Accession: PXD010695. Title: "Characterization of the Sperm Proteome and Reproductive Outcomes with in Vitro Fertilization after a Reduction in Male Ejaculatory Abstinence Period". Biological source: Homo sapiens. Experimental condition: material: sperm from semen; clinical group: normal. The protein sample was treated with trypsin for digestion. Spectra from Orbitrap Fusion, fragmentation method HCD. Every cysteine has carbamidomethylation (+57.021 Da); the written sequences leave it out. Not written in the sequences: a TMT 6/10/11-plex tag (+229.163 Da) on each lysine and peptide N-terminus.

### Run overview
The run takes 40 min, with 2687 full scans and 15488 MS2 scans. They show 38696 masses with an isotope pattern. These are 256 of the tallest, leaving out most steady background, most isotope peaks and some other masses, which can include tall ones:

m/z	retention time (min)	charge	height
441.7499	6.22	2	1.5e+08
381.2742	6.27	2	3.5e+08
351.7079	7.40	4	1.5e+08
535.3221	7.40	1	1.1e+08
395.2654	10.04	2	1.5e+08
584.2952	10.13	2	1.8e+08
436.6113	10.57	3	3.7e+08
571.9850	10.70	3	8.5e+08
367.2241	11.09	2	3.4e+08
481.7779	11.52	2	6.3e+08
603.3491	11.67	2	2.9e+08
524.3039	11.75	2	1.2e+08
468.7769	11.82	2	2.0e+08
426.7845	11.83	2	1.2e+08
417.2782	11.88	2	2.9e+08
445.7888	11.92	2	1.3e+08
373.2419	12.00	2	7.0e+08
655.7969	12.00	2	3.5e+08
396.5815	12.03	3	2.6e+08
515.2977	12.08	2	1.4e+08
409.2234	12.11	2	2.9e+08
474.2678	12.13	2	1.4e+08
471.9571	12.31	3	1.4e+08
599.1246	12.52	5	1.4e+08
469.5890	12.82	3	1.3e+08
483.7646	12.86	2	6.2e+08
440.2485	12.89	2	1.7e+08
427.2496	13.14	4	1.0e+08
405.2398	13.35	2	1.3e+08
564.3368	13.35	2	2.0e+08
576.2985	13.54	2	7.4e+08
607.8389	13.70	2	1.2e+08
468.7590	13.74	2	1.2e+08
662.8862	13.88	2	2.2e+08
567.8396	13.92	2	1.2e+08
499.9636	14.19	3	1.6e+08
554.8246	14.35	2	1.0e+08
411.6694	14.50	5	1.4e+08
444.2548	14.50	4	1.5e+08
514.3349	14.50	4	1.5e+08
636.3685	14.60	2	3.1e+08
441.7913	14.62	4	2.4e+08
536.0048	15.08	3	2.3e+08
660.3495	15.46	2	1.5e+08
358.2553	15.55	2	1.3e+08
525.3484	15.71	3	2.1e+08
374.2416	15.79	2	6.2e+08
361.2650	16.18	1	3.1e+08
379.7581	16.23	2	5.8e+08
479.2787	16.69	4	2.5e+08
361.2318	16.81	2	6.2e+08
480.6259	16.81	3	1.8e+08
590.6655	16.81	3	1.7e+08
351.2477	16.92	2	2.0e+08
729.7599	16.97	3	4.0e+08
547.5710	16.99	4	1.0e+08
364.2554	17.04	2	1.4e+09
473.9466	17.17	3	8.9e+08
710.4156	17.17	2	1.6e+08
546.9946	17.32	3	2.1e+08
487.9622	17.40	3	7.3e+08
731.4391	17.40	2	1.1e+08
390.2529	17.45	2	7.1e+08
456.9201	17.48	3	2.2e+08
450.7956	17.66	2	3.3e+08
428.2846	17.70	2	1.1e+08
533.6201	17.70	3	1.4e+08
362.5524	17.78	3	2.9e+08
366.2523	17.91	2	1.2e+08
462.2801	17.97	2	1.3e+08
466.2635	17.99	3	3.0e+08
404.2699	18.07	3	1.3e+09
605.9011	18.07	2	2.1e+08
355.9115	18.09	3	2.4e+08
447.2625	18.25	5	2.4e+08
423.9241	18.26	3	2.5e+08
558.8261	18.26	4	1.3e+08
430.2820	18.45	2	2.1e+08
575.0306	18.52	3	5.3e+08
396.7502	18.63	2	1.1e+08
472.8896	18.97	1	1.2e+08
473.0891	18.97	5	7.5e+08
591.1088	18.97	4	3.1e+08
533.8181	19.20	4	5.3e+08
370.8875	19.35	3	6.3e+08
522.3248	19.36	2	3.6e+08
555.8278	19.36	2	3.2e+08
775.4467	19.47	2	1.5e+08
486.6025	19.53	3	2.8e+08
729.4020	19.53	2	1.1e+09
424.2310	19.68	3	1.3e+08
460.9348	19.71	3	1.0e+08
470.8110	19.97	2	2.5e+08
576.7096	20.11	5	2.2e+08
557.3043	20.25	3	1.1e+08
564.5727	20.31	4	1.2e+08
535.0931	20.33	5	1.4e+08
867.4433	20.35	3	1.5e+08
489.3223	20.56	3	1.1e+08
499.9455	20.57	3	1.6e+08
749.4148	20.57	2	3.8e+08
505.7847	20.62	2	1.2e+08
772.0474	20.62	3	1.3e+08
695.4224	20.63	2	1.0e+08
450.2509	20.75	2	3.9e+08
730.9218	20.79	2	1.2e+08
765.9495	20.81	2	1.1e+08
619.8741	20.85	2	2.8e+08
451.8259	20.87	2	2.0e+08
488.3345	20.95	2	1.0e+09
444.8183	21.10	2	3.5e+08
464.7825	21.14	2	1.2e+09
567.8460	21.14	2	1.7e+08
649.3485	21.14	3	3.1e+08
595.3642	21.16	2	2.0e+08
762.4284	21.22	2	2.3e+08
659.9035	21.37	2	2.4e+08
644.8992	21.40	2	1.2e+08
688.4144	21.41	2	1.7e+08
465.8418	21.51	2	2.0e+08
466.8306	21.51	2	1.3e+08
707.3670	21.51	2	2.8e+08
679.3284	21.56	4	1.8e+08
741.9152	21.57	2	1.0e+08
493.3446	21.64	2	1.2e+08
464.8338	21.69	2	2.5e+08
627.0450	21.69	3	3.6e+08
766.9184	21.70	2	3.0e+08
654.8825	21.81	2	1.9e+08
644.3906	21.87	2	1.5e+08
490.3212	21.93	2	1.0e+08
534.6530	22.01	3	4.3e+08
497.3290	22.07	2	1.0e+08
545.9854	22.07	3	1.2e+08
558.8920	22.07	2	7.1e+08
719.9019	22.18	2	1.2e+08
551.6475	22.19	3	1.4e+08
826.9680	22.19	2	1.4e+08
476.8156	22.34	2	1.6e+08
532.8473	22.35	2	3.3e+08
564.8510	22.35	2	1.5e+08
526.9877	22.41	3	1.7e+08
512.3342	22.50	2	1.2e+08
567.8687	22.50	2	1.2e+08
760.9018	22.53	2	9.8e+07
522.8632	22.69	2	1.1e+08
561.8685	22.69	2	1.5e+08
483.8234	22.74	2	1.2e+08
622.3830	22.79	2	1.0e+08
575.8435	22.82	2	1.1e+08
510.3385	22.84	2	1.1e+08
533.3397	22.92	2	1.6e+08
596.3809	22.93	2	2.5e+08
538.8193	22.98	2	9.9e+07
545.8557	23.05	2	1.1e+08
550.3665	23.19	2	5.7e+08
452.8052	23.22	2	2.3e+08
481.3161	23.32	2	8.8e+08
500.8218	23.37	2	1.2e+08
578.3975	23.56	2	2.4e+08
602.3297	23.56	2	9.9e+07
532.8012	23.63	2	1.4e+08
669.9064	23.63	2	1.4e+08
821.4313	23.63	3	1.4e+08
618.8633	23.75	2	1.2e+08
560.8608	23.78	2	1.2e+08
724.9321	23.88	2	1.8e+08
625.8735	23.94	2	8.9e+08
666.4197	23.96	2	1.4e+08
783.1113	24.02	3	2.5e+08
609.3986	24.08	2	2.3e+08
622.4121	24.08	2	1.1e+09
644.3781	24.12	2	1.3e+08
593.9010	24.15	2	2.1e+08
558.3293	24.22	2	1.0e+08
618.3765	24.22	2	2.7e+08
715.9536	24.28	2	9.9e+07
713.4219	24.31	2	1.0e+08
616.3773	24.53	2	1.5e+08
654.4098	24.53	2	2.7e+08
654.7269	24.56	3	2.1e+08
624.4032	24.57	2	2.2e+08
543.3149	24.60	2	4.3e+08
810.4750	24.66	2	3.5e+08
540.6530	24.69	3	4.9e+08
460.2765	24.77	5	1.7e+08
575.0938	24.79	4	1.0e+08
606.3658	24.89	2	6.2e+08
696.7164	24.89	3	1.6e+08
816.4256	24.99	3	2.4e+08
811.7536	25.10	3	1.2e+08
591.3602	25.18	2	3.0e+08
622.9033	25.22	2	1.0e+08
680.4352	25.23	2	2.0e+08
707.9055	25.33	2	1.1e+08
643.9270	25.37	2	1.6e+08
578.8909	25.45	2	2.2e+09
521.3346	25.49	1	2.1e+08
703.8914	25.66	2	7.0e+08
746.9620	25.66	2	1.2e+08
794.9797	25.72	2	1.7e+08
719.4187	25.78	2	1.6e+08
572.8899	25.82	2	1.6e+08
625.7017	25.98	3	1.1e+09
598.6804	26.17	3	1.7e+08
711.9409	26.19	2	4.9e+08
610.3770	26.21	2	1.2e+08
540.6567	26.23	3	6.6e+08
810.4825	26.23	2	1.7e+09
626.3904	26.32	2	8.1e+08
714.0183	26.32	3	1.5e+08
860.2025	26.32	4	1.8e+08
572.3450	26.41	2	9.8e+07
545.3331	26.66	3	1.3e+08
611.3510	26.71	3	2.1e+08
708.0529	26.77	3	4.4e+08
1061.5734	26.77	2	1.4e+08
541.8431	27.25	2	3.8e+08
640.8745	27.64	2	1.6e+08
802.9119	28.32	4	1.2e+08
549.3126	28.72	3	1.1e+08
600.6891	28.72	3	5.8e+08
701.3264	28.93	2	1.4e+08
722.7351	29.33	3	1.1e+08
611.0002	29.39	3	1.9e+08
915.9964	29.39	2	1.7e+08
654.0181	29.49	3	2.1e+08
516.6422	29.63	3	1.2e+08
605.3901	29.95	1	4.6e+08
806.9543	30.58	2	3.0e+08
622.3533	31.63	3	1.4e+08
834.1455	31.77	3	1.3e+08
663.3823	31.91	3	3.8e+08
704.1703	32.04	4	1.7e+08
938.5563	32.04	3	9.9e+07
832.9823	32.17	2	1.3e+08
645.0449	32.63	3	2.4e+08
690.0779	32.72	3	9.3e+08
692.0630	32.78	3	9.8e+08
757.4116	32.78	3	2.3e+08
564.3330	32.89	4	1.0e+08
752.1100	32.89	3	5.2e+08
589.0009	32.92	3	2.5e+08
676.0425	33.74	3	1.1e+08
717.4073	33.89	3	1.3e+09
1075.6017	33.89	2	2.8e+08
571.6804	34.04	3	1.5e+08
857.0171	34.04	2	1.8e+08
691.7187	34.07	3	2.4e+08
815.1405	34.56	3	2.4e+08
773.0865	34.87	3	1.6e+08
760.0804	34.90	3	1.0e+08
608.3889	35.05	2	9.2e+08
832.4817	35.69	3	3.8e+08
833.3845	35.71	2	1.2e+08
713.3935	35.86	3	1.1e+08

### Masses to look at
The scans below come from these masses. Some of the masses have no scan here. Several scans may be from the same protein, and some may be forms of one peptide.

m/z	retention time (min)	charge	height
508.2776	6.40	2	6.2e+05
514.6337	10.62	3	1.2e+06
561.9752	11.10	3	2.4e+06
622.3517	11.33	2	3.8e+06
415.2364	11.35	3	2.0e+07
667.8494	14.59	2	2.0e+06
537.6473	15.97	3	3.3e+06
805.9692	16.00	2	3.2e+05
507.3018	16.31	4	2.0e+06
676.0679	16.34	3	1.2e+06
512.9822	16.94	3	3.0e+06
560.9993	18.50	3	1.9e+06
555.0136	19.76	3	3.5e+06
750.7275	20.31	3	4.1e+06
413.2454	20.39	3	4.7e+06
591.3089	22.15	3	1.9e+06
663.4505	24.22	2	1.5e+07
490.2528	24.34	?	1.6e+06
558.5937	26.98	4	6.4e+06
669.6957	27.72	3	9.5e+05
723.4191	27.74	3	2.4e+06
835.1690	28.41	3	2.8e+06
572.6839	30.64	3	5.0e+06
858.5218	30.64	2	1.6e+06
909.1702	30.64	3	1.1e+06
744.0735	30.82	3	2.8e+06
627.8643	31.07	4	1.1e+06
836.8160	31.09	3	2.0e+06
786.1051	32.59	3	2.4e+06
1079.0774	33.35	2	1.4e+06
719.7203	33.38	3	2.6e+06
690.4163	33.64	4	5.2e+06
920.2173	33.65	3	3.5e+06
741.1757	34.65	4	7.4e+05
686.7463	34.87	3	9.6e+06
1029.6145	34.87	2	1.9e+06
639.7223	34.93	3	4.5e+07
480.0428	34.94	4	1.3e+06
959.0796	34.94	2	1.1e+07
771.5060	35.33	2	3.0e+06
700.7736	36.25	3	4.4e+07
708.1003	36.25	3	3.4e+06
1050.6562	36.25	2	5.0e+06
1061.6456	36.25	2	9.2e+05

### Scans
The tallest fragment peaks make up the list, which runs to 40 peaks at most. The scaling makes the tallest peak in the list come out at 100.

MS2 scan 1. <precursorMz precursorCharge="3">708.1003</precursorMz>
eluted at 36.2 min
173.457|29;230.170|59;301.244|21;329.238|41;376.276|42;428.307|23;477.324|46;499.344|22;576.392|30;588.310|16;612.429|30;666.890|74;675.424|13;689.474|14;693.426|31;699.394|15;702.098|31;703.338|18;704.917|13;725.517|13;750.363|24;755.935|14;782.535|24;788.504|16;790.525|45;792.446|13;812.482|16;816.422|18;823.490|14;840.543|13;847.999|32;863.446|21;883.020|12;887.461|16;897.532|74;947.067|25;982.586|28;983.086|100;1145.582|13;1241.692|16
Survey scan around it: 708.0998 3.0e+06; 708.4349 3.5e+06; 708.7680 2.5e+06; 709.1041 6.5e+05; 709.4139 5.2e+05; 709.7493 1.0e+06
Candidates:
#1 VVALIGVATAADTLVTK and a sodium ion in place of a proton (+21.982 Da), position not fixed by the fragments 90%
Protein: Palmitoyl-protein thioesterase ABHD10, mitochondrial (ABHD10, Q9NUJ1)
Fragment annotation: y16++ (897.532), cleaved tag (230.170), y2 (477.324), y5 (790.525), y1 (376.276), b1 (329.238), y15++ (847.999), parent-H2O+++ (702.098), b4 (612.429), y3 (576.392), b6 (782.535), b2 (428.307), b3 (499.344), a1 (301.244), y14++ (812.482), y10 (1241.692), y12++ (699.394), y4 (689.474), y13++ (755.935), b5 (725.517)

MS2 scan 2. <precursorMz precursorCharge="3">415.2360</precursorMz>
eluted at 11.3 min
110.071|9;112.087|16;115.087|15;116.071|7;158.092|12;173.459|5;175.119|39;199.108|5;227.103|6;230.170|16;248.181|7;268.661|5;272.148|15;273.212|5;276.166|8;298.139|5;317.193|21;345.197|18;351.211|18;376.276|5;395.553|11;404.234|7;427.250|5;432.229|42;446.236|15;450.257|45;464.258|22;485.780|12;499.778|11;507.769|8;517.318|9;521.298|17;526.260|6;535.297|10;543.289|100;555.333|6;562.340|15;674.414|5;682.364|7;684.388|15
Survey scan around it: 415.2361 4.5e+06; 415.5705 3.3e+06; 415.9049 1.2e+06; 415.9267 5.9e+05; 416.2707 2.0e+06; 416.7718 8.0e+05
Candidates:
#1 DSLRPEAAR 99%
Protein: Thimet oligopeptidase (THOP1, P52888)
Fragment annotation: y5 (543.289), y8++ (450.257), b2 (432.229), y1 (175.119), b6++ (464.258), y3 (317.193), b1 (345.197), b4++ (351.211), cleaved tag (230.170), immonium R-NH3 (112.087), y4 (446.236), y5++ (272.148), b4-NH3 (684.388), y1-NH3 (158.092), b7++ (499.778), b8++ (535.297), a3 (517.318), y6-NH3 (682.364), a2 (404.234), y5-NH3 (526.260), internal PE (227.103), internal PEA (298.139), internal PE-CO (199.108)

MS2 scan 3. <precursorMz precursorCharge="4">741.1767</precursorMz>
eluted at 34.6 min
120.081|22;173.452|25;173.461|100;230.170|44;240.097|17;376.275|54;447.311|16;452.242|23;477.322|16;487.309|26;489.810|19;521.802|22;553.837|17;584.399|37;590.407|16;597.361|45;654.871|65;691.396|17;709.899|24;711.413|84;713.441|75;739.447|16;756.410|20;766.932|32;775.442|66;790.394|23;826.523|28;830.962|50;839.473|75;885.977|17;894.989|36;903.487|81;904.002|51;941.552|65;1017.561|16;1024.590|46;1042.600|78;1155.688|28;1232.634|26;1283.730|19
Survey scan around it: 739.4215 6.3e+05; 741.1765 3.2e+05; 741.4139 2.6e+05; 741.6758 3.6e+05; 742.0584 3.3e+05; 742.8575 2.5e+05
Candidates:
#1 LLQELDTLQQQLDSQNMKK picked at isotope +1 99%
Protein: Intraflagellar transport protein 74 homolog (IFT74, Q96LB3)
Fragment annotation: y8++ (711.413), b7 (1042.600), b4 (713.441), y10++ (839.473), y9++ (775.442), b6 (941.552), y7++ (654.871), y1 (376.275), y10-NH3++ (830.962), b7-H2O (1024.590), y6++ (597.361), cleaved tag (230.170), b3 (584.399), y11-NH3++ (894.989), y9-NH3++ (766.932), b8 (1155.688), b5 (826.523), y4++ (489.810), b9 (1283.730), y5++ (553.837)

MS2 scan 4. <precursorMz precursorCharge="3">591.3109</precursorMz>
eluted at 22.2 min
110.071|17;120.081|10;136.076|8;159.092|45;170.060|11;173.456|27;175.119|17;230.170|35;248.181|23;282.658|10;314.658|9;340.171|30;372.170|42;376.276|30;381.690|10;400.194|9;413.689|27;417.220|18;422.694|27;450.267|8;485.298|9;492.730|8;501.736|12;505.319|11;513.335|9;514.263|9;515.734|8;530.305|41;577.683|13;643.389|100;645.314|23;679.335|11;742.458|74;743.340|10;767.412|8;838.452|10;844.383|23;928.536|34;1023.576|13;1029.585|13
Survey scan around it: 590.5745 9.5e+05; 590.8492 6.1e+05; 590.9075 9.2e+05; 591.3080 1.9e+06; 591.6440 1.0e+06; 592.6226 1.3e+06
Candidates:
#1 M[+15.9949]HNDTWVLLNQR 99%
Protein: DNA dC->dU-editing enzyme APOBEC-3G (APOBEC3G, Q9HC16)
Fragment annotation: y5 (643.389), y6 (742.458), immonium W (159.092), b4++ (372.170), y4 (530.305), cleaved tag (230.170), y7 (928.536), b5++ (422.694), b5-H2O++ (413.689), b5 (844.383), y3 (417.220), y1 (175.119), immonium H (110.071), y8 (1029.585), b4-CH4SO (679.335), b4 (743.340), b3++ (314.658), b2 (514.263), y3-NH3 (400.194), b2-CH4SO (450.267), b6++ (515.734)

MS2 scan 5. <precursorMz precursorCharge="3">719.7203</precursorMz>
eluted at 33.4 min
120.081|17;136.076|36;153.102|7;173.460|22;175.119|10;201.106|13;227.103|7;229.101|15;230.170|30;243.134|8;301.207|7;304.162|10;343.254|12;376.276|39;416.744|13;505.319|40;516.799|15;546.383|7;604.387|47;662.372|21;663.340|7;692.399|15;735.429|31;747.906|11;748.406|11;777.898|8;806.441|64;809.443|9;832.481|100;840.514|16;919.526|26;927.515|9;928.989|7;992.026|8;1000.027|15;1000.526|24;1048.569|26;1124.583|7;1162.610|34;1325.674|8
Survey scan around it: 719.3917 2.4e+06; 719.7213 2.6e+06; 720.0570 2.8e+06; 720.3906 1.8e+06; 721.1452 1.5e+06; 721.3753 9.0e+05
Candidates:
#1 IYWNLENYPMVEK 99%
Protein: Intraflagellar transport protein 70B (IFT70B, Q8N4P2) (or a close relative)
Fragment annotation: y5 (832.481), b4 (806.441), y3 (604.387), y2 (505.319), y1 (376.276), immonium Y (136.076), b7 (1162.610), y4 (735.429), cleaved tag (230.170), b6 (1048.569), b5 (919.526), internal PM (229.101), b3 (692.399), internal PM-CO (201.106), y5++ (416.744), b1 (343.254), b8 (1325.674), internal LE (243.134)

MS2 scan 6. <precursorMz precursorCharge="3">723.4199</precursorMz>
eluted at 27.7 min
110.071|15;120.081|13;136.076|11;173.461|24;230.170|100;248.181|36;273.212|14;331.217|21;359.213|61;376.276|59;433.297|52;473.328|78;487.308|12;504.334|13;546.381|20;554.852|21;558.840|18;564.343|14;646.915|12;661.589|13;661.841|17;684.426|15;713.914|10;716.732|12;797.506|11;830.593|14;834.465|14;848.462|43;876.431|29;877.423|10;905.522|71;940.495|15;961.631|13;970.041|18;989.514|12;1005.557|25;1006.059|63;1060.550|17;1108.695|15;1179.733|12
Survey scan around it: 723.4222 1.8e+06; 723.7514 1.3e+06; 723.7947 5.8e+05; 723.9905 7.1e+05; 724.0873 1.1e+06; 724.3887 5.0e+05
Candidates:
#1 EPYQELAFMKPK 99%
Protein: Dynein axonemal heavy chain 2 (DNAH2, Q9P225)
Fragment annotation: cleaved tag (230.170), y2 (473.328), y11++ (905.522), b1 (359.213), y1 (376.276), b10++ (848.462), b5 (876.431), y5++ (554.852), a1 (331.217), b7 (1060.550), y5 (1108.695), y3 (830.593), immonium F (120.081), y4 (961.631), y6 (1179.733), y7++ (646.915), b6 (989.514), immonium Y (136.076)

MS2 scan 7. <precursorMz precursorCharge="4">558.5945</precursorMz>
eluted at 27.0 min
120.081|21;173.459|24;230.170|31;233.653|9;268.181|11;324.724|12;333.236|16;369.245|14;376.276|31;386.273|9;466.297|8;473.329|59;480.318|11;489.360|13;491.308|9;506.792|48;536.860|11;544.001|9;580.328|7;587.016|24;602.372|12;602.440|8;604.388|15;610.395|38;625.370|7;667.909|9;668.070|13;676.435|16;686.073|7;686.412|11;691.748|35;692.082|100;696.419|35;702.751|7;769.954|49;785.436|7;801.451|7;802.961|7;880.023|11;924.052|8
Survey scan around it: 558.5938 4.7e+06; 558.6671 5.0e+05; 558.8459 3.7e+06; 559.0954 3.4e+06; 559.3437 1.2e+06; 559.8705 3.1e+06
Candidates:
#1 RPPIFGDFLKEPK 99%
Protein: Dynein axonemal heavy chain 2 (DNAH2, Q9P225)
Fragment annotation: y2 (473.329), y9++ (769.954), b7++ (506.792), y6++ (610.395), y8++ (696.419), y1 (376.276), cleaved tag (230.170), b11+++ (587.016), immonium F (120.081), b4-NH3 (676.435), y3 (602.372), y5++ (536.860), b11++ (880.023), y4++ (480.318), b10+++ (544.001), y7++ (667.909), b2-NH3++ (233.653), b1 (386.273), b2-NH3 (466.297), b8++ (580.328)

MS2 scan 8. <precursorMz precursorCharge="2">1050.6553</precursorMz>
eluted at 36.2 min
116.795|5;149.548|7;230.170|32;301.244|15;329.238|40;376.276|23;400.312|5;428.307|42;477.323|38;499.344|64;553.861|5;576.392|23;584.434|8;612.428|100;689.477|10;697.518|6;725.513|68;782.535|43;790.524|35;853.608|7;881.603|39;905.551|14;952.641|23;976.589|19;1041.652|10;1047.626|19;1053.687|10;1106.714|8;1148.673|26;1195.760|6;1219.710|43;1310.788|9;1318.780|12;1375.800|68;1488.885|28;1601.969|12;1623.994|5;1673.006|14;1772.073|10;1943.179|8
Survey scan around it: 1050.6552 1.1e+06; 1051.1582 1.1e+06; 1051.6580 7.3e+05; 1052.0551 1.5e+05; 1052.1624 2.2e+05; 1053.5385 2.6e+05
Compared with scan 1, the neutral mass is about 21.98 Da lighter. The peaks in common include scan 1's b4, b5, b6, y1, y2, y3, y4 and y5. Shifted by that mass: that scan's y10 to 1219.710.
Candidates:
#1 VVALIGVATAADTLVTK 99%
Protein: Palmitoyl-protein thioesterase ABHD10, mitochondrial (ABHD10, Q9NUJ1)
Fragment annotation: b4 (612.428), y12 (1375.800), b5 (725.513), b3 (499.344), b6 (782.535), y10 (1219.710), b2 (428.307), b1 (329.238), b7 (881.603), y2 (477.323), y5 (790.524), cleaved tag (230.170), y13 (1488.885), y9 (1148.673), b8 (952.641), y3 (576.392), y1 (376.276), y8 (1047.626), y7 (976.589), a1 (301.244), y6 (905.551), y15 (1673.006), y14 (1601.969), y11 (1318.780), parent-H2O++ (1041.652), y16 (1772.073), b9 (1053.687), y4 (689.477), b12 (1310.788), b10-H2O (1106.714), a4 (584.434), a7 (853.608), b11 (1195.760), a5 (697.518), a2 (400.312), b15 (1623.994)

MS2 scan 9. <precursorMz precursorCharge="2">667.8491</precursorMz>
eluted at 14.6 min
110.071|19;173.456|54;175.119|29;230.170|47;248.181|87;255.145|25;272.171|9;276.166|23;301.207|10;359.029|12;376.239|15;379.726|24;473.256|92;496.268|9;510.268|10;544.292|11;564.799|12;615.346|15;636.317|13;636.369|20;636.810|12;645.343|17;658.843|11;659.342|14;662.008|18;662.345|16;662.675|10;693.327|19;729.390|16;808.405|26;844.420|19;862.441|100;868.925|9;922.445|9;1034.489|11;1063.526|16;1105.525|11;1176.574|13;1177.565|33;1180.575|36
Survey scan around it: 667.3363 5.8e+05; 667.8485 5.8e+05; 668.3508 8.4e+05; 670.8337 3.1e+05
Candidates:
#1 AGN[+0.9840]ATYPSAPR 99%
Protein: Ciliary microtubule associated protein 1B (CIMAP1B, A8MYP8)
Fragment annotation: y8 (862.441), b3 (473.256), cleaved tag (230.170), y1 (175.119), b6 (808.405), y2-NH3 (255.145), b5 (645.343), b9 (1063.526), parent-H2O++ iso1 (659.342), parent-H2O++ (658.843), y10 (1034.489), b4 (544.292), y5-NH3 (510.268), b1 (301.207), y2 (272.171)

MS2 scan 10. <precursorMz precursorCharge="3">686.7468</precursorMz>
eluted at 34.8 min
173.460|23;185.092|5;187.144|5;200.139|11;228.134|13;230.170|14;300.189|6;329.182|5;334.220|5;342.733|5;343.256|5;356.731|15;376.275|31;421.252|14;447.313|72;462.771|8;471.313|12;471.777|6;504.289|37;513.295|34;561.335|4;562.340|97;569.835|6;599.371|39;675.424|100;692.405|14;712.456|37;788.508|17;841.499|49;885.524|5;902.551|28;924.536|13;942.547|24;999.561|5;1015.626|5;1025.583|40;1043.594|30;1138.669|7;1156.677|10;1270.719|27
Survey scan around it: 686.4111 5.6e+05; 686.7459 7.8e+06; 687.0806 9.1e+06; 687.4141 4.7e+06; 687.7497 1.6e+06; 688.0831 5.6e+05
Candidates:
#1 IQQIETTLNILDAK 99%
Protein: WASH complex subunit 3 (WASHC3, Q9Y3C0)
Fragment annotation: y4 (675.424), y3 (562.340), y2 (447.313), b5 (841.499), b7-H2O (1025.583), b3 (599.371), b4 (712.456), y1 (376.275), b7 (1043.594), y6 (902.551), b9 (1270.719), b6 (942.547), y5 (788.508), cleaved tag (230.170), internal LN (228.134), b6-H2O (924.536), b2 (471.313), internal LN-CO (200.139), b8 (1156.677), b8-H2O (1138.669), y6-NH3 (885.524), b1 (343.256), y7 (1015.626), internal TLN (329.182)

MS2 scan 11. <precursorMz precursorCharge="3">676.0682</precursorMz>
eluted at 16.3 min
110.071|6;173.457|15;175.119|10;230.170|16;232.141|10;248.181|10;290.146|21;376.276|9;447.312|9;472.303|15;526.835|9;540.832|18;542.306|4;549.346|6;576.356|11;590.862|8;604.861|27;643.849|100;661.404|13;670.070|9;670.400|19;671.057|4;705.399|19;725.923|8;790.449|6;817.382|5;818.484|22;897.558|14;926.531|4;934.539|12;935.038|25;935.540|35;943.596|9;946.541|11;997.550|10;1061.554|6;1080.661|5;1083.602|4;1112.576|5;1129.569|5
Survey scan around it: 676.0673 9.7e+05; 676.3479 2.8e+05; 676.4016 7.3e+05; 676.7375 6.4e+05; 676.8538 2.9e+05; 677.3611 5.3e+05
Candidates:
#1 KQVEHQLEEAK 99%
Protein: Golgin subfamily A member 6A (GOLGA6A, Q9NYA3) (or a close relative)
Fragment annotation: b6++ (604.861), y5 (818.484), y4 (705.399), parent-H2O+++ iso1 (670.400), b5++ (540.832), cleaved tag (230.170), b4++ (472.303), b7++ (661.404), y3 (576.356), y6 (946.541), parent-H2O+++ (670.070), y1 (376.276), b4 (943.596), y2 (447.312), b8++ (725.923), b9++ (790.449), immonium H (110.071), b5 (1080.661), y7 (1083.602), y7++ (542.306)

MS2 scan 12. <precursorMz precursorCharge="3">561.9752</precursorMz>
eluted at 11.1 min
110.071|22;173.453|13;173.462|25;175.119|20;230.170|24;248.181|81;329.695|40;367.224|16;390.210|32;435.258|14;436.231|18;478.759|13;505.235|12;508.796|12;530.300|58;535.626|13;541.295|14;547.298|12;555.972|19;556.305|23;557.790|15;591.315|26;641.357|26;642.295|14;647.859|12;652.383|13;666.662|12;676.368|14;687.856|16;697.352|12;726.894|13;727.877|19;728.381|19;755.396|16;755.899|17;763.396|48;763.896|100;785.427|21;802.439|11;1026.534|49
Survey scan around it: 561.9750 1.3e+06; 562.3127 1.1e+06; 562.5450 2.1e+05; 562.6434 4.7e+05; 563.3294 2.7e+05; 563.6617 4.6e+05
Candidates:
#1 SAGGRPGSGPQLGTGR 99%
Protein: PDZ domain-containing protein GIPC1 (GIPC1, O14908)
Fragment annotation: y11 (1026.534), b5++ (329.695), y4 (390.210), b11++ (591.315), b5-NH3 (641.357), cleaved tag (230.170), parent-H2O+++ iso1 (556.305), y8 (785.427), y1 (175.119), parent-H2O+++ (555.972), b15++ iso1 (755.899), b15++ (755.396), b13++ (676.368), b14++ (726.894), b9++ (478.759), b12++ (647.859)

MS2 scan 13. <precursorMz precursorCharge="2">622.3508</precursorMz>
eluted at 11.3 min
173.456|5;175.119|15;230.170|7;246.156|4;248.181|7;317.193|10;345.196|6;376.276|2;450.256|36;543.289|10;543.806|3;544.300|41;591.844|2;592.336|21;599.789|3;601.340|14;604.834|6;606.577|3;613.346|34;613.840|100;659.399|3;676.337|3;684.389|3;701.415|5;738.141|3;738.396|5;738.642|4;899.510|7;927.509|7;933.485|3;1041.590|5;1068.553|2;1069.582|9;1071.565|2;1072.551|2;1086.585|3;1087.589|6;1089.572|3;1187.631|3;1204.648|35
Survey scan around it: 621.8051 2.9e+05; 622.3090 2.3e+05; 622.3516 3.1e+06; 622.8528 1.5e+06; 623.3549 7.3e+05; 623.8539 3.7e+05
Same neutral mass as scan 2, at another charge and at about the same time. The peaks in common include scan 2's b1, y1, y3, y5 and y8++.
Candidates:
#1 DSLRPEAAR 98%
Protein: Thimet oligopeptidase (THOP1, P52888)
Fragment annotation: parent-NH3++ (613.840), y8++ (450.256), parent-H2O++ (613.346), y1 (175.119), y3 (317.193), y5 (543.289), b8 (1069.582), b6 (927.509), cleaved tag (230.170), y8 (899.510), b1 (345.196), b4 (701.415), a8 (1041.590), y2 (246.156), b4-NH3 (684.389)

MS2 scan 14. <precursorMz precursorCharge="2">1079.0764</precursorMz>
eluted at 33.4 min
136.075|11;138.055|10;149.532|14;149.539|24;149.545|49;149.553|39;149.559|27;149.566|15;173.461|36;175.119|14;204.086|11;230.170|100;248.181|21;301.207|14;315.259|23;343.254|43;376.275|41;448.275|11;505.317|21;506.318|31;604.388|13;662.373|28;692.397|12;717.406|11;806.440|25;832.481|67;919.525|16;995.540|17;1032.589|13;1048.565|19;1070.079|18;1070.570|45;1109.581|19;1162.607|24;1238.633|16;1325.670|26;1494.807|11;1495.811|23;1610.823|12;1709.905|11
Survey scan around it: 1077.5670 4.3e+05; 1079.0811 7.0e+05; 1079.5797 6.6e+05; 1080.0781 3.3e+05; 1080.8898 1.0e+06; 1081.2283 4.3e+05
Same neutral mass as scan 5, in a different charge state and at about the same time. Recurring here: that scan's b5, b6, b7, b8, y1, y2, y3 and y5.
Candidates:
#1 IYWNLENYPMVEK 99%
Protein: Intraflagellar transport protein 70B (IFT70B, Q8N4P2) (or a close relative)
Fragment annotation: cleaved tag (230.170), y5 (832.481), parent-NH3++ (1070.570), b1 (343.254), y1 (376.275), b2 (506.318), b8 (1325.670), b4 (806.440), b7 (1162.607), a1 (315.259), y2 (505.317), b6 (1048.565), y7 (1109.581), parent-H2O++ (1070.079), y6 (995.540), y8 (1238.633), b5 (919.525), y3 (604.388), b3 (692.397), immonium Y (136.075)

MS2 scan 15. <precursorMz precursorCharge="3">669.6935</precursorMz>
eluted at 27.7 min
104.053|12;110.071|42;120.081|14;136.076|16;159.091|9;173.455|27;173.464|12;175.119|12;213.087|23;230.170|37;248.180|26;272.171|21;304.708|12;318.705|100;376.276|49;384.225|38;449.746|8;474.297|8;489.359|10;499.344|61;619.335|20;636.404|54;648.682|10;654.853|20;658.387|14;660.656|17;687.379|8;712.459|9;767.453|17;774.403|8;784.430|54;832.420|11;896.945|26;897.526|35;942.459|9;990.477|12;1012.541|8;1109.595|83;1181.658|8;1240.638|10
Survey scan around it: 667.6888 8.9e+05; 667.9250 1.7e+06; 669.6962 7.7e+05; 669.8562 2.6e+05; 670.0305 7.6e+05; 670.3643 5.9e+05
Candidates:
#1 VVAHMMPDLPNVGLER 99%
Protein: Elongator complex protein 3 (ELP3, Q9H9T3)
Fragment annotation: b4++ (318.705), y10 (1109.595), b3 (499.344), b4 (636.404), y7 (784.430), immonium H (110.071), b5++ (384.225), cleaved tag (230.170), internal PD (213.087), immonium M (104.053), y1 (175.119), y11 (1240.638), y6 (687.379), b6++ (449.746), y9 (1012.541)

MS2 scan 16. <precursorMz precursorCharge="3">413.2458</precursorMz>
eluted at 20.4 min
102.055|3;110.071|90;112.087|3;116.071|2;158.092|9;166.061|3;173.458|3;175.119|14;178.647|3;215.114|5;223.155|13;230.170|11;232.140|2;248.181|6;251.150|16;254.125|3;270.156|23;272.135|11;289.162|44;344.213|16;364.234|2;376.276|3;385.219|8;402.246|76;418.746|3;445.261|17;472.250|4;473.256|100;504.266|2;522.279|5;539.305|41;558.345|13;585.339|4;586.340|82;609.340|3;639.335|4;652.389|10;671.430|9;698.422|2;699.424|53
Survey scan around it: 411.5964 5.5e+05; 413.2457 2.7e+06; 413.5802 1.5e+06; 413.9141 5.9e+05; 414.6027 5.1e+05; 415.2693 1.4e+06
Candidates:
#1 NELLHLGGR 99%
Protein: Superkiller complex protein 3 (SKIC3, Q6PGP7)
Fragment annotation: b2 (473.256), immonium H (110.071), b3 (586.340), y4 (402.246), b4 (699.424), y3 (289.162), y5 (539.305), y5++ (270.156), a2 (445.261), internal LH (251.150), b1 (344.213), y1 (175.119), internal LH-CO (223.155), a3 (558.345), cleaved tag (230.170), y3-NH3 (272.135), y6 (652.389), a4 (671.430), y1-NH3 (158.092), y4-NH3 (385.219), y5-NH3 (522.279), y2-NH3 (215.114), immonium R-NH3 (112.087), b5++ (418.746), immonium E (102.055), y2 (232.140), internal LLH (364.234)

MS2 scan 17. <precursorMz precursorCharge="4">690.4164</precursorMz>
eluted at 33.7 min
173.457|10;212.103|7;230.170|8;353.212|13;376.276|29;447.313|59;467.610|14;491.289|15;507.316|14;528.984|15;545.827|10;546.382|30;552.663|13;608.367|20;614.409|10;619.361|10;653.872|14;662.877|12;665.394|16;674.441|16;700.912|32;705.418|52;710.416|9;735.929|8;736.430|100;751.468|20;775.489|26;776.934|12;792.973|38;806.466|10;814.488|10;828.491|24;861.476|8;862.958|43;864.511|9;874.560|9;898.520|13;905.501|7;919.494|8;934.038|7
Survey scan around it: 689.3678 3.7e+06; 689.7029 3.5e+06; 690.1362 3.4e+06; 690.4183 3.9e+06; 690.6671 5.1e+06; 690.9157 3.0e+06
Candidates:
#1 SKLEDIANAALAASAVTQVAK 99%
Protein: Sec1 family domain-containing protein 1 (SCFD1, Q8WVM8)
Fragment annotation: b10++ (736.430), y2 (447.313), b11++ (792.973), b9++ (700.912), y3 (546.382), y1 (376.276), y5 (775.489), b12++ (828.491), b7++ (608.367), b8++ (665.394), y4 (674.441), b14-H2O++ (898.520), y6 (874.560), y16++ (864.511), cleaved tag (230.170), b15-H2O++ (934.038)

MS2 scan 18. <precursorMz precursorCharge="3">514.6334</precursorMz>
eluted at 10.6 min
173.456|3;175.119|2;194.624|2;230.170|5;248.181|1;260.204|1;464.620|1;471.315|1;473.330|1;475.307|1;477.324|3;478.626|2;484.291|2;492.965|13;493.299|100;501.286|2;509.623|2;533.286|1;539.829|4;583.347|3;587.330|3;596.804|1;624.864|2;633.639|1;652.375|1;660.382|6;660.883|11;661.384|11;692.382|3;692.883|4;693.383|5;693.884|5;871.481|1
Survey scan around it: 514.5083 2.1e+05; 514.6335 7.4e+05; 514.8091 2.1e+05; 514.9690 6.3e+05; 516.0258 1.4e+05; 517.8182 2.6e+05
Candidates:
#1 M[+15.9949]SEKDTK 90%
Protein: Centrin-1 (CETN1, Q12798) (or a close relative)
Fragment annotation: parent-CH4SO+++ (493.299), cleaved tag (230.170), y5++ (539.829), y2 (477.324), y6++ (583.347), b5++ (533.286), y4++ (475.307)

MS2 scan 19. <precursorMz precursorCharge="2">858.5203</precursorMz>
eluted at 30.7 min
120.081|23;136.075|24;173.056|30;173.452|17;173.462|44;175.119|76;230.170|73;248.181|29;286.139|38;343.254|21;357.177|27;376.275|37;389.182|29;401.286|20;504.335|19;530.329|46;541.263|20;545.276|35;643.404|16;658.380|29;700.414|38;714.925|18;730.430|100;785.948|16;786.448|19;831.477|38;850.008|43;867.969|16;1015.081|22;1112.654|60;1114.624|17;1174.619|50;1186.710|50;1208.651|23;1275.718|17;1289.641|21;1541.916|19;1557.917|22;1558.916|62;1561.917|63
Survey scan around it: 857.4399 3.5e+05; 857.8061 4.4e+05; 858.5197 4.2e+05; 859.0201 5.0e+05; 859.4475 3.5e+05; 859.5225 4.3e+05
Candidates:
#1 LKELEDEILR 99%
Protein: Dynein axonemal heavy chain 2 (DNAH2, Q9P225)
Fragment annotation: y1 (175.119), cleaved tag (230.170), b6 (1186.710), y4 (530.329), parent-NH3++ (850.008), b7++ (658.380), b1 (343.254), y3 (401.286), b9 (1541.916), b8++ (714.925)

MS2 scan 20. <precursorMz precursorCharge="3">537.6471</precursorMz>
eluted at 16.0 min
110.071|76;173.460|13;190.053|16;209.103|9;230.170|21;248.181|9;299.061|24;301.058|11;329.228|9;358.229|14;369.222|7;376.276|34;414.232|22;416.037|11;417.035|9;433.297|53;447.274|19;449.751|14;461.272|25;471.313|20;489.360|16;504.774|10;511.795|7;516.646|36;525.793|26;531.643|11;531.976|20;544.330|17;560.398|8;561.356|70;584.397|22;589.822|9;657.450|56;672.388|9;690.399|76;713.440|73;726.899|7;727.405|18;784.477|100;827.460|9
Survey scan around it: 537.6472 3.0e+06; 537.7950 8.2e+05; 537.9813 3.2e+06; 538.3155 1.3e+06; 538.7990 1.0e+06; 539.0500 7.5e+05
Candidates:
#1 QLIEAHEQGK 99%
Protein: Elongator complex protein 3 (ELP3, Q9H9T3)
Fragment annotation: b5 (784.477), y4 (690.399), immonium H (110.071), b4 (713.440), y3 (561.356), y2 (433.297), y1 (376.276), b7++ (525.793), b6++ (461.272), y5++ (414.232), b3 (584.397), cleaved tag (230.170), parent-NH3+++ (531.976), b2 (471.313), y3-NH3 (544.330), y6++ (449.751), b1 (358.229), parent-H2O+++ (531.643), b8++ (589.822), y4-H2O (672.388), y5 (827.460), internal AH (209.103)

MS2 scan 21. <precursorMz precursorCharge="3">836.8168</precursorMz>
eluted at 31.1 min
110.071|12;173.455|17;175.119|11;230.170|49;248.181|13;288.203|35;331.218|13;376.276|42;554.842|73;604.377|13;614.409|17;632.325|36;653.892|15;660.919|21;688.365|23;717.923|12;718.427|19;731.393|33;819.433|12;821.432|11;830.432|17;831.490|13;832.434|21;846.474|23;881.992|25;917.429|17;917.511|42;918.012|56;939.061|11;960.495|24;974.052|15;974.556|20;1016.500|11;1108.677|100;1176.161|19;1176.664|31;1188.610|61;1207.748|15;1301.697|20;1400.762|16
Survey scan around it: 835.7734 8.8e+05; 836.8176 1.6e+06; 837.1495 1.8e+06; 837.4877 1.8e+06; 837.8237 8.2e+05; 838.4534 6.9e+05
Candidates:
#1 TWDVTQLDIVPYKDK 99%
Protein: Dynein axonemal heavy chain 2 (DNAH2, Q9P225)
Fragment annotation: y5 (1108.677), y5++ (554.842), b8 (1188.610), cleaved tag (230.170), y1 (376.276), b3 (632.325), b4 (731.393), b6 (960.495), b5 (832.434), y7++ (660.919), b9 (1301.697), y8++ (718.427), b10 (1400.762), y6 (1207.748), b1 (331.218), y6++ (604.377), y12++ (939.061)

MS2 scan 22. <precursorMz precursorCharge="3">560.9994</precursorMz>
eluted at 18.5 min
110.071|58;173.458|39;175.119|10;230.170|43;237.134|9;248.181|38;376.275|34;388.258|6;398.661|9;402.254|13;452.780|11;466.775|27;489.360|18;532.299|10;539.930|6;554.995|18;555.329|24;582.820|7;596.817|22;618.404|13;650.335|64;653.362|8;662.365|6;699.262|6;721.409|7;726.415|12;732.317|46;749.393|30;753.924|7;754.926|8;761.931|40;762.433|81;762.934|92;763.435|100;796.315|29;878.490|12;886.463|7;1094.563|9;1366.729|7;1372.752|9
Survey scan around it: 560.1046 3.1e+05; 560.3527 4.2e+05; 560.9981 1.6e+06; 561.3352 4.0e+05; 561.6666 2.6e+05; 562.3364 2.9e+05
Candidates:
#1 KSEEMELK 99%
Protein: Dynein axonemal heavy chain 2 (DNAH2, Q9P225)
Fragment annotation: cleaved tag (230.170), y1 (376.275), b4++ (466.775), parent-NH3+++ (555.329), b6++ (596.817), y2 (489.360), parent-H2O+++ (554.995), b3++ (402.254), y3 (618.404), y5 (878.490), b5++ (532.299), y7 (1094.563), b7++ (653.362)
Likely co-fragmented peptide: AYADVHPMMM[+15.9949]DR/3 at m/z 561.26, with y1 (175.119), b4 (650.335), y5 (699.262), y6 (796.315), b6 (886.463)

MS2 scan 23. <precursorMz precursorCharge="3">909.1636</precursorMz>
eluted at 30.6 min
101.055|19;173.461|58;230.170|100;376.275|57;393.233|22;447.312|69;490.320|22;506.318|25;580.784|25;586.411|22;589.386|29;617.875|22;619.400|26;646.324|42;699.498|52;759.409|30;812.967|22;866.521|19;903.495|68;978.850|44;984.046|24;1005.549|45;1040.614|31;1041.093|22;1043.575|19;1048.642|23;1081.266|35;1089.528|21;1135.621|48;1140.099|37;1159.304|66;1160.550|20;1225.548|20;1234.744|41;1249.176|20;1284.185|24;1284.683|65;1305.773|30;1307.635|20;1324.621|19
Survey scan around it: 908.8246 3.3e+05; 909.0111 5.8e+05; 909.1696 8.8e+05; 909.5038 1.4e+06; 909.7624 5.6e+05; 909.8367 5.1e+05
Candidates:
#1 SAEEINSEAFLASVEKDAK 90%
Protein: Tetratricopeptide repeat protein 12 (TTC12, Q9H892)
Fragment annotation: cleaved tag (230.170), y2 (447.312), parent-NH3+++ (903.495), y1 (376.275), b4 (646.324), y7 (1234.744), b17++ (1140.099), b5 (759.409), y8 (1305.773), y14++ (984.046), y5 (1048.642), y7++ (617.875), b8 (1089.528), b10 (1307.635)
Likely co-fragmented peptide: YLIATSEQPIAALHRDEWLRPEDLPIK/4 at m/z 909.01, with b2 (506.318), y3 (586.411), b3 (619.400), y4 (699.498), y7 (1040.614), b8 (1135.621)

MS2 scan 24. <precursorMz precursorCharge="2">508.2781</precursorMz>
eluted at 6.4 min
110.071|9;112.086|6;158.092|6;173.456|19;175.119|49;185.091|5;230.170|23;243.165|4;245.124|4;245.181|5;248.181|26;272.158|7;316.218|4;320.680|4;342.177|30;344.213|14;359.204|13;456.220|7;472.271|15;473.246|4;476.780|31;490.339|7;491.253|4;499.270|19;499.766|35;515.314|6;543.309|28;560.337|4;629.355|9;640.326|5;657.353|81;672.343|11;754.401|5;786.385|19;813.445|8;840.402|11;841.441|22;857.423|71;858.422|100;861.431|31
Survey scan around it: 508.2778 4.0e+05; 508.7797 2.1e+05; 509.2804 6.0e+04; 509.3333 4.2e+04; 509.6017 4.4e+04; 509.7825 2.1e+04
Candidates:
#1 NQANPSR 99%
Protein: Disintegrin and metalloproteinase domain-containing protein 9 (ADAM9, Q13443)
Fragment annotation: b4 (657.353), y1 (175.119), parent-NH3++ (499.766), y3-NH3 (342.177), b3 (543.309), cleaved tag (230.170), b6 (841.441), parent-H2O++ (499.270), b2 (472.271), b1 (344.213), y3 (359.204), y6 (672.343), a4 (629.355), a6 (813.445), y4-NH3 (456.220), y1-NH3 (158.092), a3 (515.314), immonium R-NH3 (112.086), internal PS (185.091), b5 (754.401), b4-NH3 (640.326), y4 (473.246), y2-NH3 (245.124), a1 (316.218)

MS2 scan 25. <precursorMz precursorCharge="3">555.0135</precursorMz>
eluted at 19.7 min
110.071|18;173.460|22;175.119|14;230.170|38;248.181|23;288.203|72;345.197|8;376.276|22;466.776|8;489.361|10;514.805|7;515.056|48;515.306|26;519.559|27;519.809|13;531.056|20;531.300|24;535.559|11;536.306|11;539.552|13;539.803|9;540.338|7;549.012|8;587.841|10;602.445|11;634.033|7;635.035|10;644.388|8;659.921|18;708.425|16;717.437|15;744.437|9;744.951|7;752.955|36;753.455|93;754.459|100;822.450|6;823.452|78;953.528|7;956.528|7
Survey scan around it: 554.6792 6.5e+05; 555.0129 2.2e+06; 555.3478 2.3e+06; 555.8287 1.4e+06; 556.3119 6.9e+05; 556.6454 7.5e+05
Candidates:
#1 DTKEEILK 90%
Protein: Centrin-1 (CETN1, Q12798) (or a close relative)
Fragment annotation: cleaved tag (230.170), b5++ (531.300), y1 (376.276), y7++ (659.921), y3 (602.445), y2 (489.361), b6++ (587.841), parent-H2O+++ (549.012), b1 (345.197), b4++ (466.776), b7++ (644.388)

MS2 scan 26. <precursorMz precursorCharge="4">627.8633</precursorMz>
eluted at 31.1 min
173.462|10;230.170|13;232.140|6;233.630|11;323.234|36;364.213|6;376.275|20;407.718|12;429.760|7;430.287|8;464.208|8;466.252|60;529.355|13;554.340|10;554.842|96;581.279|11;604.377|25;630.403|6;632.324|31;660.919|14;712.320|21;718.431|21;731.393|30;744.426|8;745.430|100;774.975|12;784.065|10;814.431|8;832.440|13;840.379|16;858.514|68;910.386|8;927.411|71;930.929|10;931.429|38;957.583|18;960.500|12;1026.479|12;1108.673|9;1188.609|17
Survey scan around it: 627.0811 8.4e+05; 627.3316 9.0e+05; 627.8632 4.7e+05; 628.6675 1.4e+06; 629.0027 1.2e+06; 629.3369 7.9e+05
Same neutral mass as scan 21, at another charge and at about the same time. Recurring here: that scan's b6, b8, y1, y5, y5++, y6++, y7++ and y8++.
Candidates:
#1 TWDVTQLDIVPYKDK 99%
Protein: Dynein axonemal heavy chain 2 (DNAH2, Q9P225)
Fragment annotation: y5++ (554.842), b3 (632.324), b4 (731.393), y6++ (604.377), y8++ (718.431), y1 (376.275), b8 (1188.609), y7++ (660.919), cleaved tag (230.170), b5 (832.440), b6 (960.500), y9++ (774.975), y5 (1108.673), b5-H2O (814.431)
Likely co-fragmented peptide: SIVTDLVSQMDPHGR/3 at m/z 628.67, with y2 (232.140), b2 (430.287), y4 (466.252), b3 (529.355), y5 (581.279), b4 (630.403), y6 (712.320), b5 (745.430), y7 (840.379), b6 (858.514), y8 (927.411), b7 (957.583), y9 (1026.479)

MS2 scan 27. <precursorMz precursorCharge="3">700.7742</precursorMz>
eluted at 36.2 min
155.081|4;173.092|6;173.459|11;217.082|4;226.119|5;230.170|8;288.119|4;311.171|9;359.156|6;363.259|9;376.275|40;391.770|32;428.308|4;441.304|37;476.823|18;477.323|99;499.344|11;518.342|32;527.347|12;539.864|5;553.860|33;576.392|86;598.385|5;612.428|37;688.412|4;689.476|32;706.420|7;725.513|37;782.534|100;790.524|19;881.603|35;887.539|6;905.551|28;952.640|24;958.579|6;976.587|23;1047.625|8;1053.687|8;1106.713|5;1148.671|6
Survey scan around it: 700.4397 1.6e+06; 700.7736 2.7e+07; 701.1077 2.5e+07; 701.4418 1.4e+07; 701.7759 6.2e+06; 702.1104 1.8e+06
The same neutral mass as scan 8, at another charge and at about the same time. Shared peaks include scan 8's y2, y3, y4, y5, y6, y7, y8 and y9.
Candidates:
#1 VVALIGVATAADTLVTK 99%
Protein: Palmitoyl-protein thioesterase ABHD10, mitochondrial (ABHD10, Q9NUJ1)
Fragment annotation: b6 (782.534), y2 (477.323), y3 (576.392), y1 (376.275), b5 (725.513), b4 (612.428), b7 (881.603), y4 (689.476), y6 (905.551), b8 (952.640), y7 (976.587), y5 (790.524), b3 (499.344), b9 (1053.687), y8 (1047.625), cleaved tag (230.170), y6-H2O (887.539), y7-H2O (958.579), internal TAAD (359.156), internal AT (173.092), y9 (1148.671), b10-H2O (1106.713), internal ADT (288.119), internal AT-H2O (155.081), b2 (428.308), internal DT (217.082)

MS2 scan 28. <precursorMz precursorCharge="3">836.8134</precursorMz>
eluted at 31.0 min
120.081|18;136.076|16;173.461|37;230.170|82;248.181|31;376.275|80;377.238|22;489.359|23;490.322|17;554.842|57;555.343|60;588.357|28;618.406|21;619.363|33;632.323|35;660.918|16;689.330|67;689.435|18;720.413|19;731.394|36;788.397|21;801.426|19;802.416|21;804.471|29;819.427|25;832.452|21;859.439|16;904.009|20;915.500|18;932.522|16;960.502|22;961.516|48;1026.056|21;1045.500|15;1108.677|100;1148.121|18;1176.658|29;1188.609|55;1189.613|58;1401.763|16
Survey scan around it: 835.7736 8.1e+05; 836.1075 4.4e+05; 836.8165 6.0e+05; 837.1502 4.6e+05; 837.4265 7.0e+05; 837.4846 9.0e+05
The same neutral mass as scan 26, in a different charge state and at about the same time. Recurring here: that scan's b3, b4, b6, b8, y1, y5, y5++ and y7++.
Candidates:
#1 TWDVTQLDIVPYKDK 99%
Protein: Dynein axonemal heavy chain 2 (DNAH2, Q9P225)
Fragment annotation: y5 (1108.677), cleaved tag (230.170), y1 (376.275), y5++ iso1 (555.343), b8 iso1 (1189.613), y5++ (554.842), b8 (1188.609), b4 (731.394), b3 (632.323), b6 (960.502), immonium Y (136.076), y7++ (660.918)

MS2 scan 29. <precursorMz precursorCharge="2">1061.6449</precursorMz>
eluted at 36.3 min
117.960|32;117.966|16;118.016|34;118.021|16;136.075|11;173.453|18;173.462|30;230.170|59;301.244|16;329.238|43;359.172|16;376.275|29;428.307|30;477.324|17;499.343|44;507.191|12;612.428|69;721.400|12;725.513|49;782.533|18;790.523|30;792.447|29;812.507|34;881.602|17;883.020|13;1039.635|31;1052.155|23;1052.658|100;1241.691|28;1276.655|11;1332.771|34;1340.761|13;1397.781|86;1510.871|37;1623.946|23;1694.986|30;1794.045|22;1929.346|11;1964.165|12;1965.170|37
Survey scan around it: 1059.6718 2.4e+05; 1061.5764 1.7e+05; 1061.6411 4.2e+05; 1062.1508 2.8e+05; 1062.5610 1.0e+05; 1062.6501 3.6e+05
Same neutral mass as scan 1, at another charge and at about the same time. Recurring here: that scan's b3, b4, b5, b6, y1, y2, y5 and y10.
Candidates:
#1 VVALIGVATAADTLVTK with a sodium ion in place of a proton (+21.982 Da); the site is not settled 90%
Protein: Palmitoyl-protein thioesterase ABHD10, mitochondrial (ABHD10, Q9NUJ1)
Fragment annotation: y12 (1397.781), b4 (612.428), cleaved tag (230.170), b5 (725.513), b3 (499.343), b1 (329.238), y13 (1510.871), b12 (1332.771), y5 (790.523), y15 (1694.986), b2 (428.307), y1 (376.275), y10 (1241.691), y14 (1623.946), y16 (1794.045), b6 (782.533), b7 (881.602), y2 (477.324), a1 (301.244), y11 (1340.761)

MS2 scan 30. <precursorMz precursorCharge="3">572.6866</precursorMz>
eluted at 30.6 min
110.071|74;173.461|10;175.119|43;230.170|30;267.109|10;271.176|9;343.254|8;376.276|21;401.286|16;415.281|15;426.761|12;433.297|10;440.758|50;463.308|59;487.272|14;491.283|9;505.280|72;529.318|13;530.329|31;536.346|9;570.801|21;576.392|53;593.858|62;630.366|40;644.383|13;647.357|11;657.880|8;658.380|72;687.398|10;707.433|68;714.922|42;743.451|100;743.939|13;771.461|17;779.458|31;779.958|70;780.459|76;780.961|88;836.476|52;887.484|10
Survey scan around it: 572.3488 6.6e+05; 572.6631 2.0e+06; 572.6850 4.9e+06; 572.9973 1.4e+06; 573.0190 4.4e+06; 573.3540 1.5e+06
The same neutral mass as scan 19, in a different charge state and at about the same time. Shared peaks include that scan's b1, b7++, b8++, y1, y3 and y4.
Candidates:
#1 LKELEDEILR 90%
Protein: Dynein axonemal heavy chain 2 (DNAH2, Q9P225)
Fragment annotation: b7++ (658.380), b6++ (593.858), b4-NH3++ (463.308), y1 (175.119), b8++ (714.922), y4 (530.329), cleaved tag (230.170), b9++ (771.461), y3 (401.286), b3++ (415.281), y9++ (687.398), y7 (887.484), b5++ (536.346), y2-NH3 (271.176), b1 (343.254)
Likely co-fragmented peptide: IGETLHEMLSK/3 at m/z 572.66, with y1 (376.276), b3 (529.318), y3 (576.392), b4 (630.366), y4 (707.433), b5 (743.451), y5 (836.476)

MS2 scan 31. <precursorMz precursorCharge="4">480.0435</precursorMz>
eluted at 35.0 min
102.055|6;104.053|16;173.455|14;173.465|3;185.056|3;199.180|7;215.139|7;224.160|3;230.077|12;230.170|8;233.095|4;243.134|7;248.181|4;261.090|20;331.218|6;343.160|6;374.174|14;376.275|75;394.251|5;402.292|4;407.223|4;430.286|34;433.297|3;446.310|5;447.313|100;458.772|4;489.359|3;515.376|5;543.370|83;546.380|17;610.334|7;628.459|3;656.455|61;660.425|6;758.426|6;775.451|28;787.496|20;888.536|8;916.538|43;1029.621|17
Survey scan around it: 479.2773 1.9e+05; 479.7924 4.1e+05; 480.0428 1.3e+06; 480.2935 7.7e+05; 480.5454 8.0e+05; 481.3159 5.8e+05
Candidates:
#1 TVLIMELIN[+0.9840]NVAK 90%
#2 TVLIMELINN[+0.9840]VAK 5%
Localization is not certain.
Protein: ATP synthase F(1) complex subunit beta, mitochondrial (ATP5F1B, P06576)
Fragment annotation, assuming the first: y2 (447.313), b3 (543.370), y1 (376.275), b4 (656.455), b6 (916.538), b2 (430.286), y5 (775.451), internal ME (261.090), b5 (787.496), b7 (1029.621), y3 (546.380), immonium M (104.053), internal IME (374.174), internal N[+0.9840]N (230.077), cleaved tag (230.170), y6 (888.536), internal EL (243.134), internal EL-CO (215.139), y5-NH3 (758.426), b1 (331.218), immonium E (102.055), y4 (660.425), internal IN[+0.9840]N (343.160), a3 (515.376), internal ME-CO (233.095), a2 (402.292), y2++ (224.160), a4 (628.459)

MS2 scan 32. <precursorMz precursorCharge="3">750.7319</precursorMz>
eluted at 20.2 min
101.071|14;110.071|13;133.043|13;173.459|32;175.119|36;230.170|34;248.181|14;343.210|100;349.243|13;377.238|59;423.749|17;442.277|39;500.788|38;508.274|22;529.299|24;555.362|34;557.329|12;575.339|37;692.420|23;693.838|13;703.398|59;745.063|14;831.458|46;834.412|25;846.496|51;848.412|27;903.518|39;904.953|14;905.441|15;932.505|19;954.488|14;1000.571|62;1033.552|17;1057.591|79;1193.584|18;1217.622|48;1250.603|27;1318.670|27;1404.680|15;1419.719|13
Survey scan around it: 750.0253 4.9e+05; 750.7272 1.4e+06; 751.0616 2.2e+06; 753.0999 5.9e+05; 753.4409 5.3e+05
Candidates:
#1 FPTQQTTCGPGPGHLVPAR 90%
Protein: Ciliary microtubule associated protein 1B (CIMAP1B, A8MYP8)
Fragment annotation: y3 (343.210), y11 (1057.591), y10 (1000.571), b1 (377.238), b4 (703.398), y8 (846.496), y12 (1217.622), b5 (831.458), y4 (442.277), y9 (903.518), y10++ (500.788), b3 (575.339), y1 (175.119), y5 (555.362), cleaved tag (230.170), y13 (1318.670), b9 (1250.603), b14++ (848.412), y11++ (529.299), y6 (692.420), b6 (932.505), b8 (1193.584), b7 (1033.552), y8++ (423.749), b11 (1404.680), immonium Q (101.071), b16++ (954.488), b15++ (904.953), y14 (1419.719), immonium C(cam) (133.043), a1 (349.243), immonium H (110.071), b3-H2O (557.329)

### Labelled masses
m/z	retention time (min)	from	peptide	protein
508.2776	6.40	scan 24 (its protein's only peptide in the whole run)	NQANPSR	ADAM9 (rests on one peptide)
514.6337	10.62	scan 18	M[+15.9949]SEKDTK	CETN1 (or a close relative)
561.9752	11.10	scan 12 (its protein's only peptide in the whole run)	SAGGRPGSGPQLGTGR	GIPC1 (rests on one peptide)
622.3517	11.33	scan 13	DSLRPEAAR	THOP1
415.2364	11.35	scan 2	DSLRPEAAR	THOP1
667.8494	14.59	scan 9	AGN[+0.9840]ATYPSAPR	CIMAP1B
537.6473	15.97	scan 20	QLIEAHEQGK	ELP3
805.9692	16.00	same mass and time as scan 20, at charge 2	QLIEAHEQGK	ELP3
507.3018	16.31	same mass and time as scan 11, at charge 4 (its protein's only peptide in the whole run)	KQVEHQLEEAK	GOLGA6A (or a close relative) (rests on one peptide)
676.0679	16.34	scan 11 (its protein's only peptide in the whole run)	KQVEHQLEEAK	GOLGA6A (or a close relative) (rests on one peptide)
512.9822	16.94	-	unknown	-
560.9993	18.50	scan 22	KSEEMELK	DNAH2
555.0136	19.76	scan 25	DTKEEILK	CETN1 (or a close relative)
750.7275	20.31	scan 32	FPTQQTTCGPGPGHLVPAR	CIMAP1B
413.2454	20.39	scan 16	NELLHLGGR	SKIC3
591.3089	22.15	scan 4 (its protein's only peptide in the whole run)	M[+15.9949]HNDTWVLLNQR	APOBEC3G (rests on one peptide)
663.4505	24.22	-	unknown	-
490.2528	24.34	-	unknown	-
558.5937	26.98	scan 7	RPPIFGDFLKEPK	DNAH2
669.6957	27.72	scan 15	VVAHMMPDLPNVGLER	ELP3
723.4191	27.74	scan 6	EPYQELAFMKPK	DNAH2
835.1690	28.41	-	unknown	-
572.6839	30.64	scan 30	LKELEDEILR	DNAH2
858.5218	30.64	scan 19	LKELEDEILR	DNAH2
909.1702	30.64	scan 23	SAEEINSEAFLASVEKDAK	TTC12
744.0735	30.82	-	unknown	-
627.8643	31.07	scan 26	TWDVTQLDIVPYKDK	DNAH2
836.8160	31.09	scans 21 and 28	TWDVTQLDIVPYKDK	DNAH2
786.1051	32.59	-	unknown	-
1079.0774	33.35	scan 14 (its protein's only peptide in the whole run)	IYWNLENYPMVEK	IFT70B (or a close relative) (rests on one peptide)
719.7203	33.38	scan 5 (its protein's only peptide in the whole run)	IYWNLENYPMVEK	IFT70B (or a close relative) (rests on one peptide)
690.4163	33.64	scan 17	SKLEDIANAALAASAVTQVAK	SCFD1
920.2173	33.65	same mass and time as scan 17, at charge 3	SKLEDIANAALAASAVTQVAK	SCFD1
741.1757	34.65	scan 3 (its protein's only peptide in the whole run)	LLQELDTLQQQLDSQNMKK picked at isotope +1	IFT74 (rests on one peptide)
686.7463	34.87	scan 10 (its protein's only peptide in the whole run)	IQQIETTLNILDAK	WASHC3 (rests on one peptide)
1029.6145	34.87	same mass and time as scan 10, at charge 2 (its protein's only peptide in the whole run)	IQQIETTLNILDAK	WASHC3 (rests on one peptide)
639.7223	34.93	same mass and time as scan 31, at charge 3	TVLIMELIN[+0.9840]NVAK (site uncertain)	ATP5F1B
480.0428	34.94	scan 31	TVLIMELIN[+0.9840]NVAK (site uncertain)	ATP5F1B
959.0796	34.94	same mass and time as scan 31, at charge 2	TVLIMELIN[+0.9840]NVAK (site uncertain)	ATP5F1B
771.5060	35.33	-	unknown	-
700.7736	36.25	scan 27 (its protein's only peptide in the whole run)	VVALIGVATAADTLVTK	ABHD10 (rests on one peptide)
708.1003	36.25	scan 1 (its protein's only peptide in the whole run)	VVALIGVATAADTLVTK + a sodium ion in place of a proton (+21.982 Da) (site open)	ABHD10 (rests on one peptide)
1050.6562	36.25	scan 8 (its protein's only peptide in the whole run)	VVALIGVATAADTLVTK	ABHD10 (rests on one peptide)
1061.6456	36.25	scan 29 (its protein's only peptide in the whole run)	VVALIGVATAADTLVTK with a sodium ion in place of a proton (+21.982 Da); the site is not settled	ABHD10 (rests on one peptide)

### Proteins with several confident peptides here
- Scans 6, 7, 19, 21, 22, 26, 28 and 30: 5 peptides of Dynein axonemal heavy chain 2 (DNAH2, Q9P225). These scans cover residues 344-355, 1374-1388, 2689-2701, 3268-3275 and 3548-3557 of its 4427 residues.
- Scans 9 and 32: 2 peptides of Ciliary microtubule associated protein 1B (CIMAP1B, A8MYP8). These scans cover residues 57-75 and 112-122 of its 253 residues.
- Scans 15 and 20: 2 peptides of Elongator complex protein 3 (ELP3, Q9H9T3). These scans cover residues 25-34 and 281-296 of its 547 residues.
- Scans 18 and 25: 2 peptides of Centrin-1 (CETN1, Q12798). These scans cover residues 97-108 of its 172 residues. Each could also come from a close relative.